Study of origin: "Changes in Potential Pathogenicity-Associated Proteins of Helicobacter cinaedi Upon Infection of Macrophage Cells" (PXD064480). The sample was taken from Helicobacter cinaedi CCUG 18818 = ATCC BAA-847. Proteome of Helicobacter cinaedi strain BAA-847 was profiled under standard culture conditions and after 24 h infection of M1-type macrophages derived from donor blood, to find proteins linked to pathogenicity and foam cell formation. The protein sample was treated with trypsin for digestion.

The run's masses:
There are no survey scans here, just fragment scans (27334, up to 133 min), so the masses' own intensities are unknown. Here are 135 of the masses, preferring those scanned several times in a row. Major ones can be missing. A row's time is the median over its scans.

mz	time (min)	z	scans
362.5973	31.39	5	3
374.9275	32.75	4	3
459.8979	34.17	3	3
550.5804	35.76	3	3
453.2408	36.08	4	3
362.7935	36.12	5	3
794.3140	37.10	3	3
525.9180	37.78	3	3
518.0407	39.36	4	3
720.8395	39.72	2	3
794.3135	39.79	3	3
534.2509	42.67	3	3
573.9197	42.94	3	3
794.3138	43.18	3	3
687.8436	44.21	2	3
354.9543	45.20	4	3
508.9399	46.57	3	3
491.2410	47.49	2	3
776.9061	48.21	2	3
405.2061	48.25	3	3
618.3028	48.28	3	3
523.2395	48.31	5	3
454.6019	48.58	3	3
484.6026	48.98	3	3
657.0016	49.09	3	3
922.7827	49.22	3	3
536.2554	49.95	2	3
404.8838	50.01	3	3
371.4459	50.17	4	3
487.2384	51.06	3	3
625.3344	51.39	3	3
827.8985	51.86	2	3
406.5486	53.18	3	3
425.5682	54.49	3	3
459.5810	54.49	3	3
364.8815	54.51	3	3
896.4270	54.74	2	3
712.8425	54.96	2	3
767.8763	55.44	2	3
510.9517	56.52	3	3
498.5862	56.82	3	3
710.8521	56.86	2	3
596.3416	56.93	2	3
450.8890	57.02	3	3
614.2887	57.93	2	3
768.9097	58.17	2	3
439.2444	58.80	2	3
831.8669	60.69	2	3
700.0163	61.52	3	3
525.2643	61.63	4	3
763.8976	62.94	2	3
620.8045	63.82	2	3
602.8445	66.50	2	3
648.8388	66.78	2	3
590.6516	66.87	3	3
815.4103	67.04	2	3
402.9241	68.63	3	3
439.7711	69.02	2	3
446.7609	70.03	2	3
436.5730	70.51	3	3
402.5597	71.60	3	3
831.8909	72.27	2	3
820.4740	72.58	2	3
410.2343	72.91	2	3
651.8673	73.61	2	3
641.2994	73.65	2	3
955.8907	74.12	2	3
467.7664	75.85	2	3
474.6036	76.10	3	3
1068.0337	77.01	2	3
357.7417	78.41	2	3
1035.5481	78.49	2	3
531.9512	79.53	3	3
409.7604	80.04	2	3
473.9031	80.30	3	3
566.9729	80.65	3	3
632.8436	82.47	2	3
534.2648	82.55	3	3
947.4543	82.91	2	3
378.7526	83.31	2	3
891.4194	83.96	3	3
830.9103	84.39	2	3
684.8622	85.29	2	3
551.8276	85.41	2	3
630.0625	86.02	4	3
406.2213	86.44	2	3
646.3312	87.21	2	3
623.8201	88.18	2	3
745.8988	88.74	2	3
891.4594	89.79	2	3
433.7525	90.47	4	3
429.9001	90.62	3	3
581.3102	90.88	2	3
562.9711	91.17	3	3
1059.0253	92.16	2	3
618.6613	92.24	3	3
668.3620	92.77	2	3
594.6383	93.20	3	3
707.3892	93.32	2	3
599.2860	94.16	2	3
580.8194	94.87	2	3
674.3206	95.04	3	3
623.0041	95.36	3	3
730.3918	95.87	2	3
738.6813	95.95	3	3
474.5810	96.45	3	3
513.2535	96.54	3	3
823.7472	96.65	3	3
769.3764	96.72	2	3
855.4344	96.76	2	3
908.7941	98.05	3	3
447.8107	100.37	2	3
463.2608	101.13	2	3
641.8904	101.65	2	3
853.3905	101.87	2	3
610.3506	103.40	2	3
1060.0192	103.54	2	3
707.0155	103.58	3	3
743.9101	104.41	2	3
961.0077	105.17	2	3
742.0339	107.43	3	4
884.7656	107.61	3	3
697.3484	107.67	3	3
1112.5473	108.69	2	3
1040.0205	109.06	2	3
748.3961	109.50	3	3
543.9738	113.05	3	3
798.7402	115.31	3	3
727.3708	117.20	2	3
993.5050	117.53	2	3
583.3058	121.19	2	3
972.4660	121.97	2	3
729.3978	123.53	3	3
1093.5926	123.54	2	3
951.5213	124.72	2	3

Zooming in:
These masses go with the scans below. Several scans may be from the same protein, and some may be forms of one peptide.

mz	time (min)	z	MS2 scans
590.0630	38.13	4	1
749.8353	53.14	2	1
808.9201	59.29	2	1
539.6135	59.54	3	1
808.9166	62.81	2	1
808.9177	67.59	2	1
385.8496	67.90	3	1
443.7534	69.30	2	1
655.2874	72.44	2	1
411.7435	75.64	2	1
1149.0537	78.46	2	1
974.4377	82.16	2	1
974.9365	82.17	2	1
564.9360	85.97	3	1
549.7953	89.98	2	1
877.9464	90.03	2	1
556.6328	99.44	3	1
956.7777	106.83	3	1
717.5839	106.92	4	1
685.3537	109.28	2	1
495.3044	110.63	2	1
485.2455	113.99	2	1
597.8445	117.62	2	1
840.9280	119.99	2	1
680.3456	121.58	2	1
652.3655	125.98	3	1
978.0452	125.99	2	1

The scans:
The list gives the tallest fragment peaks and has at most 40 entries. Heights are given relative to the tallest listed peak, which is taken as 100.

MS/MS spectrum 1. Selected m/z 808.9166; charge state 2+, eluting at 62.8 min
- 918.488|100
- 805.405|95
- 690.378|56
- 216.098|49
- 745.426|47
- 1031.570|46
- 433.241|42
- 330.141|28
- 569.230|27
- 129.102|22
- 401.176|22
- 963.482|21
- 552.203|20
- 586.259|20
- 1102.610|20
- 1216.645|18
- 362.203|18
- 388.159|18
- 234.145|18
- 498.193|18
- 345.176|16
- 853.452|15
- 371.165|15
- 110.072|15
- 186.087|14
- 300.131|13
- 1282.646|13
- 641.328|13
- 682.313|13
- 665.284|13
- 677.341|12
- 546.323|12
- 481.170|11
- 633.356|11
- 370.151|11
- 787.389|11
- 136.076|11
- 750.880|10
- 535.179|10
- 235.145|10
Candidates, best first:
  SYTFLSLDDMIAIK | toss-up, 40%
  SYTFSLLDDMIAIK | long shot, 5%
  anything else | toss-up, 55%
These differ by one swap of neighbours.
Source protein: Polysaccharide deacetylase (HCBAA847_0894, A0AAI8MIJ1), if the peptide is right
Assignments (best match): 129.102 is y1-H2O; 136.076 is Imm-Y; 633.356 is y11^2; 690.378 is y6; 787.389 is y7-H2O; 805.405 is y7; 918.488 is y8

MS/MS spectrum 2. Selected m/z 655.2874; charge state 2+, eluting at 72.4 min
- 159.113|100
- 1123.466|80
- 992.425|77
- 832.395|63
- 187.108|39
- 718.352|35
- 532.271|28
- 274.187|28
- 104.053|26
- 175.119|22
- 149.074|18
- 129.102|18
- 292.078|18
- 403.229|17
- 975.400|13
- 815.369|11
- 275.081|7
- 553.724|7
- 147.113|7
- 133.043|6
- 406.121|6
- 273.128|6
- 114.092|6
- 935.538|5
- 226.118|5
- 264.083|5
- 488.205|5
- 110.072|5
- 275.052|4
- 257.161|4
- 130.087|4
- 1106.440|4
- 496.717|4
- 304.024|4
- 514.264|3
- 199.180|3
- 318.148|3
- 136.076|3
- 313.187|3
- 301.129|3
Candidates, best first:
  SVMC[+57.0215]NWEEVR | near certain, 99%
Source protein: Polysaccharide deacetylase (HCBAA847_0894, A0AAI8MIJ1)
Assignments: 104.053 is Imm-M; 133.043 is Imm-C(cam); 159.113 is a2; 175.119 is y1; 187.108 is b2; 257.161 is y2-NH3; 264.083 is internal MC[+57.0215]-CO; 274.187 is y2; 275.081 is internal C[+57.0215]N; 292.078 is internal MC[+57.0215]; 301.129 is internal NW; 318.148 is b3; 403.229 is y3; 406.121 is internal MC[+57.0215]N; 488.205 is y7-NH3^2; 496.717 is y7^2; 514.264 is y4-H2O; 532.271 is y4; 553.724 is y8-NH3^2; 718.352 is y5; 815.369 is y6-NH3; 832.395 is y6; 975.400 is y7-NH3; 992.425 is y7; 1106.440 is y8-NH3; 1123.466 is y8

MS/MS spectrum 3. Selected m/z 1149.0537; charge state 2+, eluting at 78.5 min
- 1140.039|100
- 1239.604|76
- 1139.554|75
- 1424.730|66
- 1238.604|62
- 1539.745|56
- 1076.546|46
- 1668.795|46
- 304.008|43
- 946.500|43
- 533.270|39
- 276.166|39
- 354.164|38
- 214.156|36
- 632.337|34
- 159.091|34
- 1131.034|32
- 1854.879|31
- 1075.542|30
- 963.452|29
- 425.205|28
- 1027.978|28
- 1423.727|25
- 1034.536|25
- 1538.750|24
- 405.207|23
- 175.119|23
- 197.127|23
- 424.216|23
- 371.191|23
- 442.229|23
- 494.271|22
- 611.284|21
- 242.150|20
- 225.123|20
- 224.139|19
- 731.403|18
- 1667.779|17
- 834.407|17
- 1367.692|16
Candidates, best first: unidentified

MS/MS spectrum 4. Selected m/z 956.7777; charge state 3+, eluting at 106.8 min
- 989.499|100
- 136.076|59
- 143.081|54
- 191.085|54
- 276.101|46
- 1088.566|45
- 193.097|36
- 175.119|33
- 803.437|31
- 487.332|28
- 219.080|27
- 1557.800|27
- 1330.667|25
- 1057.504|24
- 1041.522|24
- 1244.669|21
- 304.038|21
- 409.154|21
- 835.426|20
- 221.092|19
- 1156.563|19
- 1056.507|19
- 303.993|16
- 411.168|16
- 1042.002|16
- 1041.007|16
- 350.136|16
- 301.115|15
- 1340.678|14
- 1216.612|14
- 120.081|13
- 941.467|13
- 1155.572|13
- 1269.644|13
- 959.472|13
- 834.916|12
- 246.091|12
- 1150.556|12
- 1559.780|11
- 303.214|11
Candidates, best first:
  SMGYEAFYTMQGGLNQVGESNDALKR as its M+2 isotope | near certain, 99%
Source protein: Polysaccharide deacetylase (HCBAA847_0894, A0AAI8MIJ1)
Assignments: 120.081 is Imm-F; 136.076 is Imm-Y; 175.119 is y1; 191.085 is a2; 193.097 is internal GY-CO; 219.080 is b2; 221.092 is internal GY; 276.101 is b3; 301.115 is internal NDA; 303.214 is y2; 350.136 is internal GYE; 487.332 is y4; 803.437 is y7; 834.916 is y16-NH3^2; 959.472 is y18^2; 989.499 is y9; 1041.007 is y19^2; 1088.566 is y10; 1330.667 is y12; 1557.800 is y15

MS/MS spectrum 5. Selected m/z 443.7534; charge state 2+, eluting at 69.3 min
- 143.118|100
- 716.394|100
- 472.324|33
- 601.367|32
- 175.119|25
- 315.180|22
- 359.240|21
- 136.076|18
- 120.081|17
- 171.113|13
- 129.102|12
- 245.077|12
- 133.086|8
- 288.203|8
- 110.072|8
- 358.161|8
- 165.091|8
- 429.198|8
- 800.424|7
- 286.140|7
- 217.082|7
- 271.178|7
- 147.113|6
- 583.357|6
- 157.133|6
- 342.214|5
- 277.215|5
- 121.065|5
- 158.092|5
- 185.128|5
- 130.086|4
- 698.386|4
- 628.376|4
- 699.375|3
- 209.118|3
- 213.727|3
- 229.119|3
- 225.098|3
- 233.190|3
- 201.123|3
Candidates, best first:
  GIDELAIR | near certain, 99%
Source protein: Flagellar biosynthetic protein FlhB (flhB, A0AAI8QF81)
Assignments: 143.118 is a2; 157.133 is internal LA-CO; 158.092 is y1-NH3; 171.113 is b2; 175.119 is y1; 185.128 is internal LA; 201.123 is internal ID-CO; 217.082 is internal DE-CO; 229.119 is internal ID; 245.077 is internal DE; 271.178 is y2-NH3; 286.140 is b3; 288.203 is y2; 342.214 is y3-NH3; 358.161 is internal IDE; 359.240 is y3; 429.198 is internal DELA; 472.324 is y4; 583.357 is y5-H2O; 601.367 is y5; 698.386 is y6-H2O; 716.394 is y6

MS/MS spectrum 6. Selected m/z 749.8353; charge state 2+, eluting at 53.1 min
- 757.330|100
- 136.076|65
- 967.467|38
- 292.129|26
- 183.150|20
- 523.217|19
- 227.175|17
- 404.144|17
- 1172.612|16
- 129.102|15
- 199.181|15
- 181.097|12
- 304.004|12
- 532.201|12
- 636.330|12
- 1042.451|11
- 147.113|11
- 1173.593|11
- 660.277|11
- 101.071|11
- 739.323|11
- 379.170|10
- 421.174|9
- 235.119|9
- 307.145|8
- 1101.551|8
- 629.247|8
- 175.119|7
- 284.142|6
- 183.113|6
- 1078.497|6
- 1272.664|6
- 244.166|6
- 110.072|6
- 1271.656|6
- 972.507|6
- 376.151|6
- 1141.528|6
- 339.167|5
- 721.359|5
Candidates, best first:
  [-17.0265]-QEYQPIPHSEC[+57.0215]K | near certain, 99%
Source protein: Polysaccharide deacetylase (HCBAA847_0894, A0AAI8MIJ1)
Assignments: 101.071 is Imm-Q; 110.072 is Imm-H; 129.102 is y1-H2O; 136.076 is Imm-Y; 147.113 is y1; 235.119 is internal PH; 292.129 is internal YQ; 307.145 is y2; 376.151 is a3; 379.170 is y6^2; 404.144 is b3; 421.174 is internal EYQ; 523.217 is y4; 532.201 is b4; 629.247 is b5; 660.277 is y5; 739.323 is y6-H2O; 757.330 is y6; 967.467 is y8; 1078.497 is y9-NH3

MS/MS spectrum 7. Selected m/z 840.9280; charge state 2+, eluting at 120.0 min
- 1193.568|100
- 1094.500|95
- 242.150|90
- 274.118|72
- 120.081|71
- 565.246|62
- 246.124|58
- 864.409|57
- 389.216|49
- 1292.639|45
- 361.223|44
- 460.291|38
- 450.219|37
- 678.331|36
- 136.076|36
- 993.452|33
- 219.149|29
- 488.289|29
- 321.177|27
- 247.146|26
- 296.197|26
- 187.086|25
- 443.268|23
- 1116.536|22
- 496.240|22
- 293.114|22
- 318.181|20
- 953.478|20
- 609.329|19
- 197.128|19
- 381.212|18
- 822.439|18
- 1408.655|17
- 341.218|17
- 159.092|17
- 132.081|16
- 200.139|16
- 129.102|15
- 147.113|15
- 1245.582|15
Candidates, best first:
  AGLFVVTEWIDESSK | near certain, 99%
Source protein: Polysaccharide deacetylase (HCBAA847_0894, A0AAI8MIJ1)
Assignments: 120.081 is Imm-F; 129.102 is y1-H2O; 147.113 is y1; 159.092 is Imm-W; 219.149 is internal FV-CO; 242.150 is b3; 247.146 is internal FV; 318.181 is internal GLF; 321.177 is y3; 361.223 is a4; 389.216 is b4; 450.219 is y4; 460.291 is a5; 488.289 is b5; 565.246 is y5; 678.331 is y6; 864.409 is y7; 993.452 is y8; 1094.500 is y9; 1193.568 is y10; 1292.639 is y11

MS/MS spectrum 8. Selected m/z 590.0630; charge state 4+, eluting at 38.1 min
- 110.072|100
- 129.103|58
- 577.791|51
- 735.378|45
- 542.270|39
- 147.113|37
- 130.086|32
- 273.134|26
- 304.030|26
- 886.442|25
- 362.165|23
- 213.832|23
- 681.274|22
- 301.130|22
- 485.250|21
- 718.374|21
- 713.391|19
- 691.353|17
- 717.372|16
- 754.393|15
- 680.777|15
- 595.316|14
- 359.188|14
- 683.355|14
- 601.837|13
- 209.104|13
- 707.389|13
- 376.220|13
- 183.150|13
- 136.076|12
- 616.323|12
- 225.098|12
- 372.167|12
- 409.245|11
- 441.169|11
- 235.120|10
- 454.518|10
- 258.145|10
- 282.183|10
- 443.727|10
Candidates, best first: no peptide assigned

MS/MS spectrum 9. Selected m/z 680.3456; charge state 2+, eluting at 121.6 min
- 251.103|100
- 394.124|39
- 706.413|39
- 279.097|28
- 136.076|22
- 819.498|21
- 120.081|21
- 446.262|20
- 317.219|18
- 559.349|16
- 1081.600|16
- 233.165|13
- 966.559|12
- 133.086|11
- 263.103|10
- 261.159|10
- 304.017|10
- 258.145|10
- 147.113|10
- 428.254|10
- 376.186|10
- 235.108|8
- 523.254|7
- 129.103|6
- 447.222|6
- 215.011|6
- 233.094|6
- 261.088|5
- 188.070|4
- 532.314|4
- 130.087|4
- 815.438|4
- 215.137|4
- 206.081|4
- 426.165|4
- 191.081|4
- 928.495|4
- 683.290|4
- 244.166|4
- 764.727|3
Candidates, best first:
  DYDFIFIEGLK | near certain, 99%
Source protein: Molybdenum cofactor biosynthesis enzyme (mobB, A0AAI8MMP6)
Assignments: 120.081 is Imm-F; 129.103 is y1-H2O; 130.087 is y1-NH3; 136.076 is Imm-Y; 147.113 is y1; 233.165 is internal FI-CO; 235.108 is internal DF-CO; 251.103 is a2; 261.088 is b2-H2O; 261.159 is internal FI; 263.103 is internal DF; 279.097 is b2; 317.219 is y3; 376.186 is internal DFI; 394.124 is b3; 426.165 is internal YDF; 428.254 is y4-H2O; 446.262 is y4; 447.222 is internal FIEG; 523.254 is internal DFIF; 559.349 is y5; 706.413 is y6; 819.498 is y7; 966.559 is y8; 1081.600 is y9

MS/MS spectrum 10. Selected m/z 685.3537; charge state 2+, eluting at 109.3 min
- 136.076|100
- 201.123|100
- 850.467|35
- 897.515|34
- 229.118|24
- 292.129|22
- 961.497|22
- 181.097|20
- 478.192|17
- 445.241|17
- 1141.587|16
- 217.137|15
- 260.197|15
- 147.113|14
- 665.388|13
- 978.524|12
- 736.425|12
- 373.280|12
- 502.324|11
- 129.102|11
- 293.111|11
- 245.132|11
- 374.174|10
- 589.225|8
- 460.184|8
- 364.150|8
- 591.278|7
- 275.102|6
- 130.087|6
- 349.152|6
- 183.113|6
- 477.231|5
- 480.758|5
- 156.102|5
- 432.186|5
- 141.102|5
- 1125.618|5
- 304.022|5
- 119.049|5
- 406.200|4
Candidates, best first:
  DIYQNAYEILK | near certain, 99%
Source protein: Polysaccharide deacetylase (HCBAA847_0894, A0AAI8MIJ1)
Assignments: 129.102 is y1-H2O; 130.087 is y1-NH3; 136.076 is Imm-Y; 147.113 is y1; 201.123 is a2; 229.118 is b2; 260.197 is y2; 275.102 is internal YE-H2O; 292.129 is internal YQ; 293.111 is internal YE; 349.152 is internal NAY; 364.150 is internal AYE; 373.280 is y3; 374.174 is b3-H2O; 406.200 is internal YEI; 477.231 is internal AYEI; 478.192 is internal NAYE; 480.758 is y8-H2O^2; 502.324 is y4; 665.388 is y5; 736.425 is y6; 850.467 is y7; 961.497 is y8-NH3; 978.524 is y8; 1141.587 is y9

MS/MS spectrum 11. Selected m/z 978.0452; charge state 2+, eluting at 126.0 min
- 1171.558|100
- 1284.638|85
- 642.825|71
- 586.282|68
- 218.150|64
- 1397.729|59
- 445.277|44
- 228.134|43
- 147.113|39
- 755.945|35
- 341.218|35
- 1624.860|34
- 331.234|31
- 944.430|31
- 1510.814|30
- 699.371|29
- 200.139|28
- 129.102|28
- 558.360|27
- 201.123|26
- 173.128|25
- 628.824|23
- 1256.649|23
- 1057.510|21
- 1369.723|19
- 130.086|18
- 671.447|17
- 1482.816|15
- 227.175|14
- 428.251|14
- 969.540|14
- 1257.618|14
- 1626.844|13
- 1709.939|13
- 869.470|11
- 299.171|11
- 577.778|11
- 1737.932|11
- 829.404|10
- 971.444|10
Candidates, best first:
  SIEDIRDDINILLNIAK | near certain, 99%
Source protein: DUF2443 domain-containing protein (HCBAA847_2337, A0AAI8QHZ7)
Assignments: 129.102 is y1-H2O; 130.086 is y1-NH3; 147.113 is y1; 173.128 is a2; 200.139 is y2-H2O; 201.123 is b2; 218.150 is y2; 227.175 is internal IL; 228.134 is internal IN; 299.171 is internal NIA; 331.234 is y3; 341.218 is internal INI; 428.251 is y4-NH3; 445.277 is y4; 558.360 is y5; 586.282 is b10^2; 642.825 is b11^2; 671.447 is y6; 699.371 is b12^2; 755.945 is y13^2; 829.404 is b7; 869.470 is b15^2; 944.430 is b8; 969.540 is precursor-NH3^2; 1057.510 is b9; 1171.558 is b10; 1256.649 is a11; 1284.638 is b11; 1369.723 is a12; 1397.729 is b12; 1482.816 is a13; 1510.814 is b13; 1624.860 is b14; 1709.939 is a15; 1737.932 is b15

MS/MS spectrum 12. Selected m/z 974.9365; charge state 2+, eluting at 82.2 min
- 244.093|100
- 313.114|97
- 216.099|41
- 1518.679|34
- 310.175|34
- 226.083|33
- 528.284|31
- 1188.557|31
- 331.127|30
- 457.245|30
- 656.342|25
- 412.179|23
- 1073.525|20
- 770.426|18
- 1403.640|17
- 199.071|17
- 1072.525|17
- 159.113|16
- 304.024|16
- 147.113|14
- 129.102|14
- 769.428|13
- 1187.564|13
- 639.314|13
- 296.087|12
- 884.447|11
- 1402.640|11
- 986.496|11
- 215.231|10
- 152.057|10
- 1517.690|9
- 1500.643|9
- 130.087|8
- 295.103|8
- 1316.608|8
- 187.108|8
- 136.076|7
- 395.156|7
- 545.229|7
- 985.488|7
Candidates, best first:
  NESVDSQDSTDIQAFYK as its M+2 isotope | very likely, 90%
  NESVDSQ[+0.9840]DSTDIQAFYK as its M+1 isotope | long shot, 5%
The extra dalton could be deamidation or an isotope peak.
Source protein: Molybdenum cofactor biosynthesis enzyme (mobB, A0AAI8MMP6)
Assignments (best match): 129.102 is y1-H2O; 130.087 is y1-NH3; 136.076 is Imm-Y; 147.113 is y1; 159.113 is internal SV-CO; 187.108 is internal SV; 216.099 is a2; 226.083 is b2-H2O; 244.093 is b2; 310.175 is y2; 313.114 is b3-H2O; 331.127 is b3; 412.179 is b4-H2O; 457.245 is y3; 528.284 is y4; 545.229 is b5; 639.314 is y5-NH3; 656.342 is y5; 769.428 is y6; 770.426 is y6 M+1; 884.447 is y7; 985.488 is y8; 986.496 is y8 M+1; 1072.525 is y9; 1073.525 is y9 M+1; 1187.564 is y10; 1188.557 is y10 M+1; 1402.640 is y12; 1403.640 is y12 M+1; 1500.643 is y13-NH3; 1517.690 is y13

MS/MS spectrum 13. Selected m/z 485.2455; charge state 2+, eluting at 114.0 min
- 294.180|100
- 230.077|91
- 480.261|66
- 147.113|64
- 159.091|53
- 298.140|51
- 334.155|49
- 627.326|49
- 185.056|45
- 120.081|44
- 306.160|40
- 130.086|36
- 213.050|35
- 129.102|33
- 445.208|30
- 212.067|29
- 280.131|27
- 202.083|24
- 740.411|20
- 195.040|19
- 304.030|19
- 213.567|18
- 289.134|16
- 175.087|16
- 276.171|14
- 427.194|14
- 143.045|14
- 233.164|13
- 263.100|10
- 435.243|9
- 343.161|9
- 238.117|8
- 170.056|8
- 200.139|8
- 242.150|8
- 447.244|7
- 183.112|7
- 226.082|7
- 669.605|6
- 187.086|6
Candidates, best first:
  DNLFWFK | near certain, 99%
Source protein: Polysaccharide deacetylase (HCBAA847_0894, A0AAI8MIJ1)
Assignments: 120.081 is Imm-F; 129.102 is y1-H2O; 130.086 is y1-NH3; 147.113 is y1; 159.091 is Imm-W; 202.083 is a2; 212.067 is b2-H2O; 213.050 is b2-NH3; 230.077 is b2; 276.171 is y2-H2O; 294.180 is y2; 306.160 is internal FW-CO; 334.155 is internal FW; 343.161 is b3; 480.261 is y3; 627.326 is y4; 740.411 is y5

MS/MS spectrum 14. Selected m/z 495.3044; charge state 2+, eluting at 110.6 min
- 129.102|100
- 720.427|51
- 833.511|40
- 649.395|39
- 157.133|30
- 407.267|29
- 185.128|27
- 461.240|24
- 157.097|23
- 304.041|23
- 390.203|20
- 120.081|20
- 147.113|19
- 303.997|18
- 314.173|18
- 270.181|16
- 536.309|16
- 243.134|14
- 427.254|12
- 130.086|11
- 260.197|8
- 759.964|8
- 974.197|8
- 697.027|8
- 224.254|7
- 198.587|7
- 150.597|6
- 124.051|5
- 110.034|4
Candidates, best first:
  GVLALEFIK | near certain, 99%
Source protein: Type II DNA modification enzyme (HCBAA847_2273, A0AAI8MPN6)
Assignments: 120.081 is Imm-F; 129.102 is a2; 130.086 is y1-NH3; 147.113 is y1; 157.097 is b2; 157.133 is internal LA-CO; 185.128 is internal LA; 243.134 is internal LE; 260.197 is y2; 270.181 is b3; 314.173 is internal ALE; 390.203 is internal LEF; 407.267 is y3; 427.254 is internal LALE; 461.240 is internal ALEF; 536.309 is y4; 649.395 is y5; 720.427 is y6; 833.511 is y7

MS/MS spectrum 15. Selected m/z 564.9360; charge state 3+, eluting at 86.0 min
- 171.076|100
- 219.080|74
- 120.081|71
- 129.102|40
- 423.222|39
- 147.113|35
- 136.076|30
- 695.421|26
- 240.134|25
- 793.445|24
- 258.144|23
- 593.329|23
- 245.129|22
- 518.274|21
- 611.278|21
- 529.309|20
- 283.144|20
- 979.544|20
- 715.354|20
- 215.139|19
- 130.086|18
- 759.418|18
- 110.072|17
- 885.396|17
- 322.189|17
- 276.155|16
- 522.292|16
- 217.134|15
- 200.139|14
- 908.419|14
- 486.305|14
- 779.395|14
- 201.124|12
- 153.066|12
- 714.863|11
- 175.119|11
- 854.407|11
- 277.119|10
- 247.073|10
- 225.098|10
Candidates, best first:
  DMQDSHSVSLAVFEK | near certain, 99%
Source protein: Polysaccharide deacetylase (HCBAA847_0894, A0AAI8MIJ1)
Assignments: 110.072 is Imm-H; 120.081 is Imm-F; 129.102 is y1-H2O; 130.086 is y1-NH3; 147.113 is y1; 201.124 is internal SL; 219.080 is a2; 225.098 is internal SH; 247.073 is b2; 258.144 is y2-H2O; 276.155 is y2; 277.119 is internal FE; 423.222 is y3; 522.292 is y4; 593.329 is y5; 714.863 is y13-H2O^2; 715.354 is y13-NH3^2; 793.445 is y7; 979.544 is y9

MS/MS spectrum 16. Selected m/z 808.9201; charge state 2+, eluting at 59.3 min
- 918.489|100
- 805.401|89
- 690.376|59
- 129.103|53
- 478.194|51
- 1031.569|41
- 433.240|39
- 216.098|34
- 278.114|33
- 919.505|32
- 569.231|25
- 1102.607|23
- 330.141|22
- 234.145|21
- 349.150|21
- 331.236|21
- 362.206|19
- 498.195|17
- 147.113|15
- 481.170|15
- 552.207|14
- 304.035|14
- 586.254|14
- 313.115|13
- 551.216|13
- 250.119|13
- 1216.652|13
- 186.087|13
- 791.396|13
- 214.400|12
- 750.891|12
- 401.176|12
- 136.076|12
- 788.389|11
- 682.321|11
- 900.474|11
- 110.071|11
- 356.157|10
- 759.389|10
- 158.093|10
Candidates, best first:
  TNNANAIINGSIAQSK as its M+1 isotope | very likely, 90%
Assignments: 129.103 is y1-H2O; 147.113 is y1; 216.098 is b2; 234.145 is y2; 313.115 is b3-NH3; 330.141 is b3; 362.206 is y3; 401.176 is b4; 433.240 is y4; 498.195 is b5-NH3; 569.231 is b6-NH3; 586.254 is b6; 682.321 is b7-NH3; 690.376 is y7; 900.474 is y9-NH3

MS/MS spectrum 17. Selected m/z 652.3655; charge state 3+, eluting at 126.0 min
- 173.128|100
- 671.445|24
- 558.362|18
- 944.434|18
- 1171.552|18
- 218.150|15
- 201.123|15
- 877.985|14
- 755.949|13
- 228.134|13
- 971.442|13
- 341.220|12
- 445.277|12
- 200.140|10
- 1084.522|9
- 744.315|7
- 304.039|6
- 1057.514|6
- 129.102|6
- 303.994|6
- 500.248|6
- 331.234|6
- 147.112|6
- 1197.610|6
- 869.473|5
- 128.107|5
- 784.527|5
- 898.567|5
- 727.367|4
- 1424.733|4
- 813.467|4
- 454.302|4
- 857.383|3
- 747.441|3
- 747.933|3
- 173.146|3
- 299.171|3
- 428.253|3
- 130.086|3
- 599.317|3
Same neutral mass as scan 11, in a different charge state and at about the same time. Recurring here: scan 11's b15^2, y1, y2, y3, y4, y5, y6 and y13^2.
Candidates, best first:
  SIEDIRDDINILLNIAK | near certain, 99%
Source protein: DUF2443 domain-containing protein (HCBAA847_2337, A0AAI8QHZ7)
Assignments: 129.102 is y1-H2O; 130.086 is y1-NH3; 147.112 is y1; 173.128 is a2; 200.140 is y2-H2O; 201.123 is b2; 218.150 is y2; 228.134 is internal IN; 299.171 is internal NIA; 331.234 is y3; 341.220 is internal INI; 428.253 is y4-NH3; 445.277 is y4; 454.302 is internal INIL; 500.248 is internal DIRD; 558.362 is y5; 671.445 is y6; 747.441 is y13-NH3^2; 755.949 is y13^2; 784.527 is y7; 813.467 is y14^2; 869.473 is b15^2; 877.985 is y15^2; 898.567 is y8; 944.434 is b8; 1057.514 is b9; 1171.552 is b10

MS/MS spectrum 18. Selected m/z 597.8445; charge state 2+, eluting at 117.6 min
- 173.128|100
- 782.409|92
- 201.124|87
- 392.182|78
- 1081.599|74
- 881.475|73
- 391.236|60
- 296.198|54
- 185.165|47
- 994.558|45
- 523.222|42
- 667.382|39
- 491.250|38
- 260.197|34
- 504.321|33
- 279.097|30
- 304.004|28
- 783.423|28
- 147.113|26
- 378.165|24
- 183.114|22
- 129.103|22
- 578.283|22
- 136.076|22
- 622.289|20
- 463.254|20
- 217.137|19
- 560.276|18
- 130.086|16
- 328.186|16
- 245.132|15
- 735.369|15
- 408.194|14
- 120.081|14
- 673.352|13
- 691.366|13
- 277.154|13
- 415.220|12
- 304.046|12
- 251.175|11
Candidates, best first:
  ISLVDYIMIK | near certain, 99%
Source protein: DUF2443 domain-containing protein (HCBAA847_2337, A0AAI8QHZ7)
Assignments: 129.103 is y1-H2O; 130.086 is y1-NH3; 136.076 is Imm-Y; 147.113 is y1; 173.128 is a2; 183.114 is b2-H2O; 201.124 is b2; 217.137 is internal IM-CO; 245.132 is internal IM; 260.197 is y2; 277.154 is internal YI; 279.097 is internal DY; 296.198 is b3-H2O; 328.186 is internal LVD; 378.165 is internal VDY; 391.236 is y3; 392.182 is internal DYI; 408.194 is internal YIM; 415.220 is internal SLVD; 491.250 is internal LVDY; 504.321 is y4; 523.222 is internal DYIM; 667.382 is y5; 673.352 is b6-H2O; 691.366 is b6; 782.409 is y6; 881.475 is y7; 994.558 is y8; 1081.599 is y9

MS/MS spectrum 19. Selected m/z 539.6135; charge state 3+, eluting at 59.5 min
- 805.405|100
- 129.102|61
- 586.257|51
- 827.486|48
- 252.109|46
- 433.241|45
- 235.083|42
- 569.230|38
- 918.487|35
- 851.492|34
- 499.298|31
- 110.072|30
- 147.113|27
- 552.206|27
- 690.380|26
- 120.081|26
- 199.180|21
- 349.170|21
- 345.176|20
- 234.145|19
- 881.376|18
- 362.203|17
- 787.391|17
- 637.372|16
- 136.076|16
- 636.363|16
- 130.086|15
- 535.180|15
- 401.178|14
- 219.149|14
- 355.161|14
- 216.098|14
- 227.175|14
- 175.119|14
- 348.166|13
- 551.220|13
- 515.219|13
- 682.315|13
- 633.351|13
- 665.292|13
Candidates, best first:
  SYTFLSLDDMIAIK | very likely, 90%
Source protein: Polysaccharide deacetylase (HCBAA847_0894, A0AAI8MIJ1)
Assignments: 120.081 is Imm-F; 129.102 is y1-H2O; 130.086 is y1-NH3; 136.076 is Imm-Y; 147.113 is y1; 362.203 is internal TFL; 690.380 is y6; 787.391 is y7-H2O; 805.405 is y7; 918.487 is y8

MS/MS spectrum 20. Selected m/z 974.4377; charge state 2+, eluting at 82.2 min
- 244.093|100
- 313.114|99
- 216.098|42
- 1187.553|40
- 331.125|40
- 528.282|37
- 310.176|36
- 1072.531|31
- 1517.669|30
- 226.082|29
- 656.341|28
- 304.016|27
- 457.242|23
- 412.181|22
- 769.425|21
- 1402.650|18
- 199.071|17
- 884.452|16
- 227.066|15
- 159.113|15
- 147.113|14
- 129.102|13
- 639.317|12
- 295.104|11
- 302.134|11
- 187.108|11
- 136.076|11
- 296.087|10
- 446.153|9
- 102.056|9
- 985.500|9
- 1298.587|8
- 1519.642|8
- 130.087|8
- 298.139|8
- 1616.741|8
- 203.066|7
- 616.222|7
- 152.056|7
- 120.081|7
Candidates, best first:
  NESVDSQDSTDIQAFYK as its M+1 isotope | near certain, 99%
Source protein: Molybdenum cofactor biosynthesis enzyme (mobB, A0AAI8MMP6)
Assignments: 102.056 is Imm-E; 120.081 is Imm-F; 129.102 is y1-H2O; 130.087 is y1-NH3; 136.076 is Imm-Y; 147.113 is y1; 159.113 is internal SV-CO; 187.108 is internal SV; 203.066 is internal DS; 216.098 is a2; 226.082 is b2-H2O; 227.066 is b2-NH3; 244.093 is b2; 302.134 is internal SVD; 310.176 is y2; 313.114 is b3-H2O; 331.125 is b3; 412.181 is b4-H2O; 446.153 is internal DSQD; 457.242 is y3; 528.282 is y4; 639.317 is y5-NH3; 656.341 is y5; 769.425 is y6; 884.452 is y7; 985.500 is y8; 1072.531 is y9; 1187.553 is y10; 1298.587 is y11-NH3; 1402.650 is y12; 1517.669 is y13; 1616.741 is y14

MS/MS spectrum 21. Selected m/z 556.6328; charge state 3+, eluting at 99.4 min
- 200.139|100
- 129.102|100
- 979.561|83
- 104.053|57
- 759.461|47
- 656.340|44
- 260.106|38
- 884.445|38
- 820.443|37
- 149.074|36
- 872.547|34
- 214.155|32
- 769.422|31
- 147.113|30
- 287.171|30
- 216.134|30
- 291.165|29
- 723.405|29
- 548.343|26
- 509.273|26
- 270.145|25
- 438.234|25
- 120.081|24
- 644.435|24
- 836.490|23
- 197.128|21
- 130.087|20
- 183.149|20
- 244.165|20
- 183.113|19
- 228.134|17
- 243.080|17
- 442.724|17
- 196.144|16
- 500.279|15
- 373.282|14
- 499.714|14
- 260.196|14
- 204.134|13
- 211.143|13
Candidates, best first:
  MQVDSKPIIFAFSGK | near certain, 99%
Source protein: Molybdenum cofactor biosynthesis enzyme (mobB, A0AAI8MMP6)
Assignments: 104.053 is Imm-M; 120.081 is Imm-F; 129.102 is y1-H2O; 130.087 is y1-NH3; 147.113 is y1; 204.134 is y2; 243.080 is b2-NH3; 260.106 is b2; 291.165 is y3; 438.234 is y4; 509.273 is y5; 656.340 is y6; 769.422 is y7; 979.561 is y9
Another precursor seems to contribute: QLIDTGILIK/2 at m/z 557.35, with 260.196 is y2; 373.282 is y3; 644.435 is y6; 759.461 is y7; 872.547 is y8

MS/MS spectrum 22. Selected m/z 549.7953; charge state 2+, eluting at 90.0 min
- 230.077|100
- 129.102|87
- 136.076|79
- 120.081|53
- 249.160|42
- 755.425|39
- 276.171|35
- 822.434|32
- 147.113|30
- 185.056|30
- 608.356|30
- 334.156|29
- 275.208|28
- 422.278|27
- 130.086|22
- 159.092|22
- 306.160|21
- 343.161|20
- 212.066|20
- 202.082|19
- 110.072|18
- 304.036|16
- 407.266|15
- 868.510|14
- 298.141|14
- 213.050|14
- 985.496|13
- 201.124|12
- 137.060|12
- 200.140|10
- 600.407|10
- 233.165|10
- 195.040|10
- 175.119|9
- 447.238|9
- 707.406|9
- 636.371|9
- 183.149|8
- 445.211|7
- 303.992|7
Candidates, best first:
  DNLFWFKK as its M+1 isotope | near certain, 99%
Source protein: Polysaccharide deacetylase (HCBAA847_0894, A0AAI8MIJ1)
Assignments: 120.081 is Imm-F; 129.102 is y1-H2O; 130.086 is y1-NH3; 147.113 is y1; 159.092 is Imm-W; 202.082 is a2; 212.066 is b2-H2O; 213.050 is b2-NH3; 230.077 is b2; 275.208 is y2; 276.171 is internal FK; 306.160 is internal FW-CO; 334.156 is internal FW; 343.161 is b3; 422.278 is y3; 447.238 is internal LFW; 608.356 is y4; 755.425 is y5; 868.510 is y6

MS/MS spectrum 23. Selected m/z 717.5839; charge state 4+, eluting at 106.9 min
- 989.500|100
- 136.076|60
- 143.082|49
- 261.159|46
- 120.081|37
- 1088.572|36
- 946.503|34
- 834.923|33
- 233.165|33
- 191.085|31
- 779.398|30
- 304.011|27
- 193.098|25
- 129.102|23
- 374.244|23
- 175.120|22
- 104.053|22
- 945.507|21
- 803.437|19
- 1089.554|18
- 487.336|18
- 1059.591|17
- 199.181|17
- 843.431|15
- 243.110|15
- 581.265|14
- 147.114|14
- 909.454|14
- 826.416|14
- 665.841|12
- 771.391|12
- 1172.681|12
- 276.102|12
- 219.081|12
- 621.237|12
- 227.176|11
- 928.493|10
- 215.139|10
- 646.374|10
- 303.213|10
Candidates, best first:
  SMGYEAFYTMQGGLNQVGESNDALKR as its M+1 isotope | very likely, 90%
Source protein: Polysaccharide deacetylase (HCBAA847_0894, A0AAI8MIJ1)
Assignments: 104.053 is Imm-M; 120.081 is Imm-F; 136.076 is Imm-Y; 175.120 is y1; 191.085 is a2; 219.081 is b2; 243.110 is internal NQ; 276.102 is b3; 303.213 is y2; 487.336 is y4; 621.237 is b6-H2O; 665.841 is y12^2; 779.398 is y15^2; 803.437 is y7; 834.923 is y16-NH3^2; 843.431 is y16^2; 989.500 is y9; 1088.572 is y10

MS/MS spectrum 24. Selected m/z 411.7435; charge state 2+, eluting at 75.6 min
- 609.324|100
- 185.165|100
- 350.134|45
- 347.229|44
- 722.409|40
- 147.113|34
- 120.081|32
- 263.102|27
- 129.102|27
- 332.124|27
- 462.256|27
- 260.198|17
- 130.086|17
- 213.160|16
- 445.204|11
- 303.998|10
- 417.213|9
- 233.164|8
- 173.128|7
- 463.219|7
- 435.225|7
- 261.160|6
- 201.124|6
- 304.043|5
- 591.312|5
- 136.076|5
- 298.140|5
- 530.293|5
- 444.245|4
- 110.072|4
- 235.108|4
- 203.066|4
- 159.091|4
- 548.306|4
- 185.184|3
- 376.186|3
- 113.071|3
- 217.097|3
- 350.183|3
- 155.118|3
Candidates, best first:
  VLFDSLK as its M+1 isotope | very likely, 90%
Assignments: 120.081 is Imm-F; 129.102 is y1-H2O; 130.086 is y1-NH3; 147.113 is y1; 173.128 is internal SL-CO; 185.165 is a2; 201.124 is internal SL; 203.066 is internal DS; 213.160 is b2; 233.164 is internal LF-CO; 235.108 is internal FD-CO; 260.198 is y2; 261.160 is internal LF; 263.102 is internal FD; 332.124 is internal FDS-H2O; 347.229 is y3; 350.134 is internal FDS; 376.186 is internal LFD; 444.245 is y4-H2O; 462.256 is y4; 463.219 is internal LFDS; 591.312 is y5-H2O; 609.324 is y5; 722.409 is y6

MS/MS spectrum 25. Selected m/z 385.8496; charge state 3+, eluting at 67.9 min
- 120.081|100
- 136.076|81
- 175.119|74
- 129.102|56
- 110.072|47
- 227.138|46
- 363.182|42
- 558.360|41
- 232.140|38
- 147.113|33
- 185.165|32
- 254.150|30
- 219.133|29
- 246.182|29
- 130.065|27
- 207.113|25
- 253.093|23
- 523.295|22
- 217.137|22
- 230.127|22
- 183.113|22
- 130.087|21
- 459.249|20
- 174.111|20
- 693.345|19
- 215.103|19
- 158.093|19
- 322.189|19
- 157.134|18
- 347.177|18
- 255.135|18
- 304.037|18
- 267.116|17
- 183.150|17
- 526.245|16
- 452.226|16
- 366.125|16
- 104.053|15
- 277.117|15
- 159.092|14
Candidates, best first:
  NNSFSFHFR | near certain, 99%
Source protein: Biotin--[acetyl-CoA-carboxylase] ligase (birA, A0AAI8MNH8)
Assignments: 110.072 is Imm-H; 120.081 is Imm-F; 158.093 is y1-NH3; 175.119 is y1; 230.127 is y3^2; 322.189 is y2; 347.177 is y5^2; 459.249 is y3; 693.345 is y5

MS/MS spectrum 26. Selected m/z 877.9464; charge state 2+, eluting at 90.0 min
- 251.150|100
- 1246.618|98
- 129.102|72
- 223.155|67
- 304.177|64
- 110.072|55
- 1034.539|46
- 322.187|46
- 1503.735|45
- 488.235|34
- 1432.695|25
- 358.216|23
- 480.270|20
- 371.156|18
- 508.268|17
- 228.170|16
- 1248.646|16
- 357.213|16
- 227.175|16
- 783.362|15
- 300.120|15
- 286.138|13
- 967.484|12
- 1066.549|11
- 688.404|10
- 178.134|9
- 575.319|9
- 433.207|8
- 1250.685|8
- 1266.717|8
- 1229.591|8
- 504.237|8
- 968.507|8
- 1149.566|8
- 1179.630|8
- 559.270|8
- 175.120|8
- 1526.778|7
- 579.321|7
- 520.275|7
Candidates, best first:
  HLAWPDGNYNQGLLR as its M+1 isotope | very likely, 90%
Source protein: Polysaccharide deacetylase (HCBAA847_0894, A0AAI8MIJ1)
Assignments: 110.072 is Imm-H; 175.120 is y1; 223.155 is a2; 227.175 is internal LL; 251.150 is b2; 304.177 is b3-H2O; 322.187 is b3; 480.270 is a4; 508.268 is b4; 1034.539 is y9; 1149.566 is y10; 1229.591 is y11-NH3; 1246.618 is y11; 1432.695 is y12; 1503.735 is y13

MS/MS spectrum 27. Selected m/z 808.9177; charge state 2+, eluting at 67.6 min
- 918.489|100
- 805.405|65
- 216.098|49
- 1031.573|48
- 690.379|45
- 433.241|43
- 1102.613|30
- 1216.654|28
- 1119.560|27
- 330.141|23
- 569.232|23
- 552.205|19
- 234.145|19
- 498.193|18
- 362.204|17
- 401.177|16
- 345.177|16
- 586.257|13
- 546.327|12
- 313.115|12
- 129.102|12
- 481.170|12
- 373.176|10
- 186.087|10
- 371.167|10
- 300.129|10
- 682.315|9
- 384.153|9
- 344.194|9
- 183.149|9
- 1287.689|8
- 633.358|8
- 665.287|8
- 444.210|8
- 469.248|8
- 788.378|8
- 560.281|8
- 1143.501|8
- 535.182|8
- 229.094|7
Candidates, best first:
  SYTFLSLDDMIAIK | long shot, 20%
  SYTFSLLDDMIAIK | long shot, 10%
  anything else | likely, 70%
These differ by one swap of neighbours.
Source protein: Polysaccharide deacetylase (HCBAA847_0894, A0AAI8MIJ1), if the peptide is right
Assignments (best match): 129.102 is y1-H2O; 690.379 is y6; 788.378 is y7-NH3; 805.405 is y7; 918.489 is y8

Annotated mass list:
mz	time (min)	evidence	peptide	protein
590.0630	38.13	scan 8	not assigned	-
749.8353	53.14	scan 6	[-17.0265]-QEYQPIPHSEC[+57.0215]K	Polysaccharide deacetylase (A0AAI8MIJ1)
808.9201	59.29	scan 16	TNNANAIINGSIAQSK as its M+1 isotope	-
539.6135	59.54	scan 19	SYTFLSLDDMIAIK	Polysaccharide deacetylase (A0AAI8MIJ1)
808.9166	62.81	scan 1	SYTFLSLDDMIAIK (only a guess)	Polysaccharide deacetylase (A0AAI8MIJ1), if the peptide is right
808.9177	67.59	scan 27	SYTFLSLDDMIAIK (only a guess)	Polysaccharide deacetylase (A0AAI8MIJ1), if the peptide is right
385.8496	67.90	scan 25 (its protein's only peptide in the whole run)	NNSFSFHFR	birA (rests on one peptide)
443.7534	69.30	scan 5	GIDELAIR	flhB
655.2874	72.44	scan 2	SVMC[+57.0215]NWEEVR	Polysaccharide deacetylase (A0AAI8MIJ1)
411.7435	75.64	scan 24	VLFDSLK as its M+1 isotope	-
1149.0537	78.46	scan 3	not assigned	-
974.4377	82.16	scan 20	NESVDSQDSTDIQAFYK as its M+1 isotope	mobB
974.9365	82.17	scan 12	NESVDSQDSTDIQAFYK as its M+2 isotope	mobB
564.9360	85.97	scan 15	DMQDSHSVSLAVFEK	Polysaccharide deacetylase (A0AAI8MIJ1)
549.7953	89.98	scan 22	DNLFWFKK as its M+1 isotope	Polysaccharide deacetylase (A0AAI8MIJ1)
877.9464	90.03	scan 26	HLAWPDGNYNQGLLR as its M+1 isotope	Polysaccharide deacetylase (A0AAI8MIJ1)
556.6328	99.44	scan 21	MQVDSKPIIFAFSGK	mobB
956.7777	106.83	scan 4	SMGYEAFYTMQGGLNQVGESNDALKR as its M+2 isotope	Polysaccharide deacetylase (A0AAI8MIJ1)
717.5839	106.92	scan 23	SMGYEAFYTMQGGLNQVGESNDALKR as its M+1 isotope	Polysaccharide deacetylase (A0AAI8MIJ1)
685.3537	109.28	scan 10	DIYQNAYEILK	Polysaccharide deacetylase (A0AAI8MIJ1)
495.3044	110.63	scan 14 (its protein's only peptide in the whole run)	GVLALEFIK	Type II DNA modification enzyme (A0AAI8MPN6) (rests on one peptide)
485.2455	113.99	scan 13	DNLFWFK	Polysaccharide deacetylase (A0AAI8MIJ1)
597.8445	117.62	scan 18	ISLVDYIMIK	DUF2443 domain-containing protein (A0AAI8QHZ7)
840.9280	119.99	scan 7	AGLFVVTEWIDESSK	Polysaccharide deacetylase (A0AAI8MIJ1)
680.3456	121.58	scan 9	DYDFIFIEGLK	mobB
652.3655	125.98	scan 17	SIEDIRDDINILLNIAK	DUF2443 domain-containing protein (A0AAI8QHZ7)
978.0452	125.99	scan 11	SIEDIRDDINILLNIAK	DUF2443 domain-containing protein (A0AAI8QHZ7)

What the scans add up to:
- Scans 2, 4, 6, 7, 10, 13, 15, 19, 22, 23 and 26: 10 peptides of Polysaccharide deacetylase (HCBAA847_0894, A0AAI8MIJ1). These scans cover residues 14-28, 37-50, 71-81, 87-101, 104-115, 124-133, 179-193, 197-222 and 227-234 of its 252 residues. Scans 1 and 27 may belong here too.
- Scans 9, 12, 20 and 21: 3 peptides of Molybdenum cofactor biosynthesis enzyme (mobB, A0AAI8MMP6). These scans cover residues 1-15, 82-98 and 105-115 of its 183 residues.
- Scans 11, 17 and 18: 2 peptides of DUF2443 domain-containing protein (HCBAA847_2337, A0AAI8QHZ7). These scans cover residues 11-37 of its 79 residues.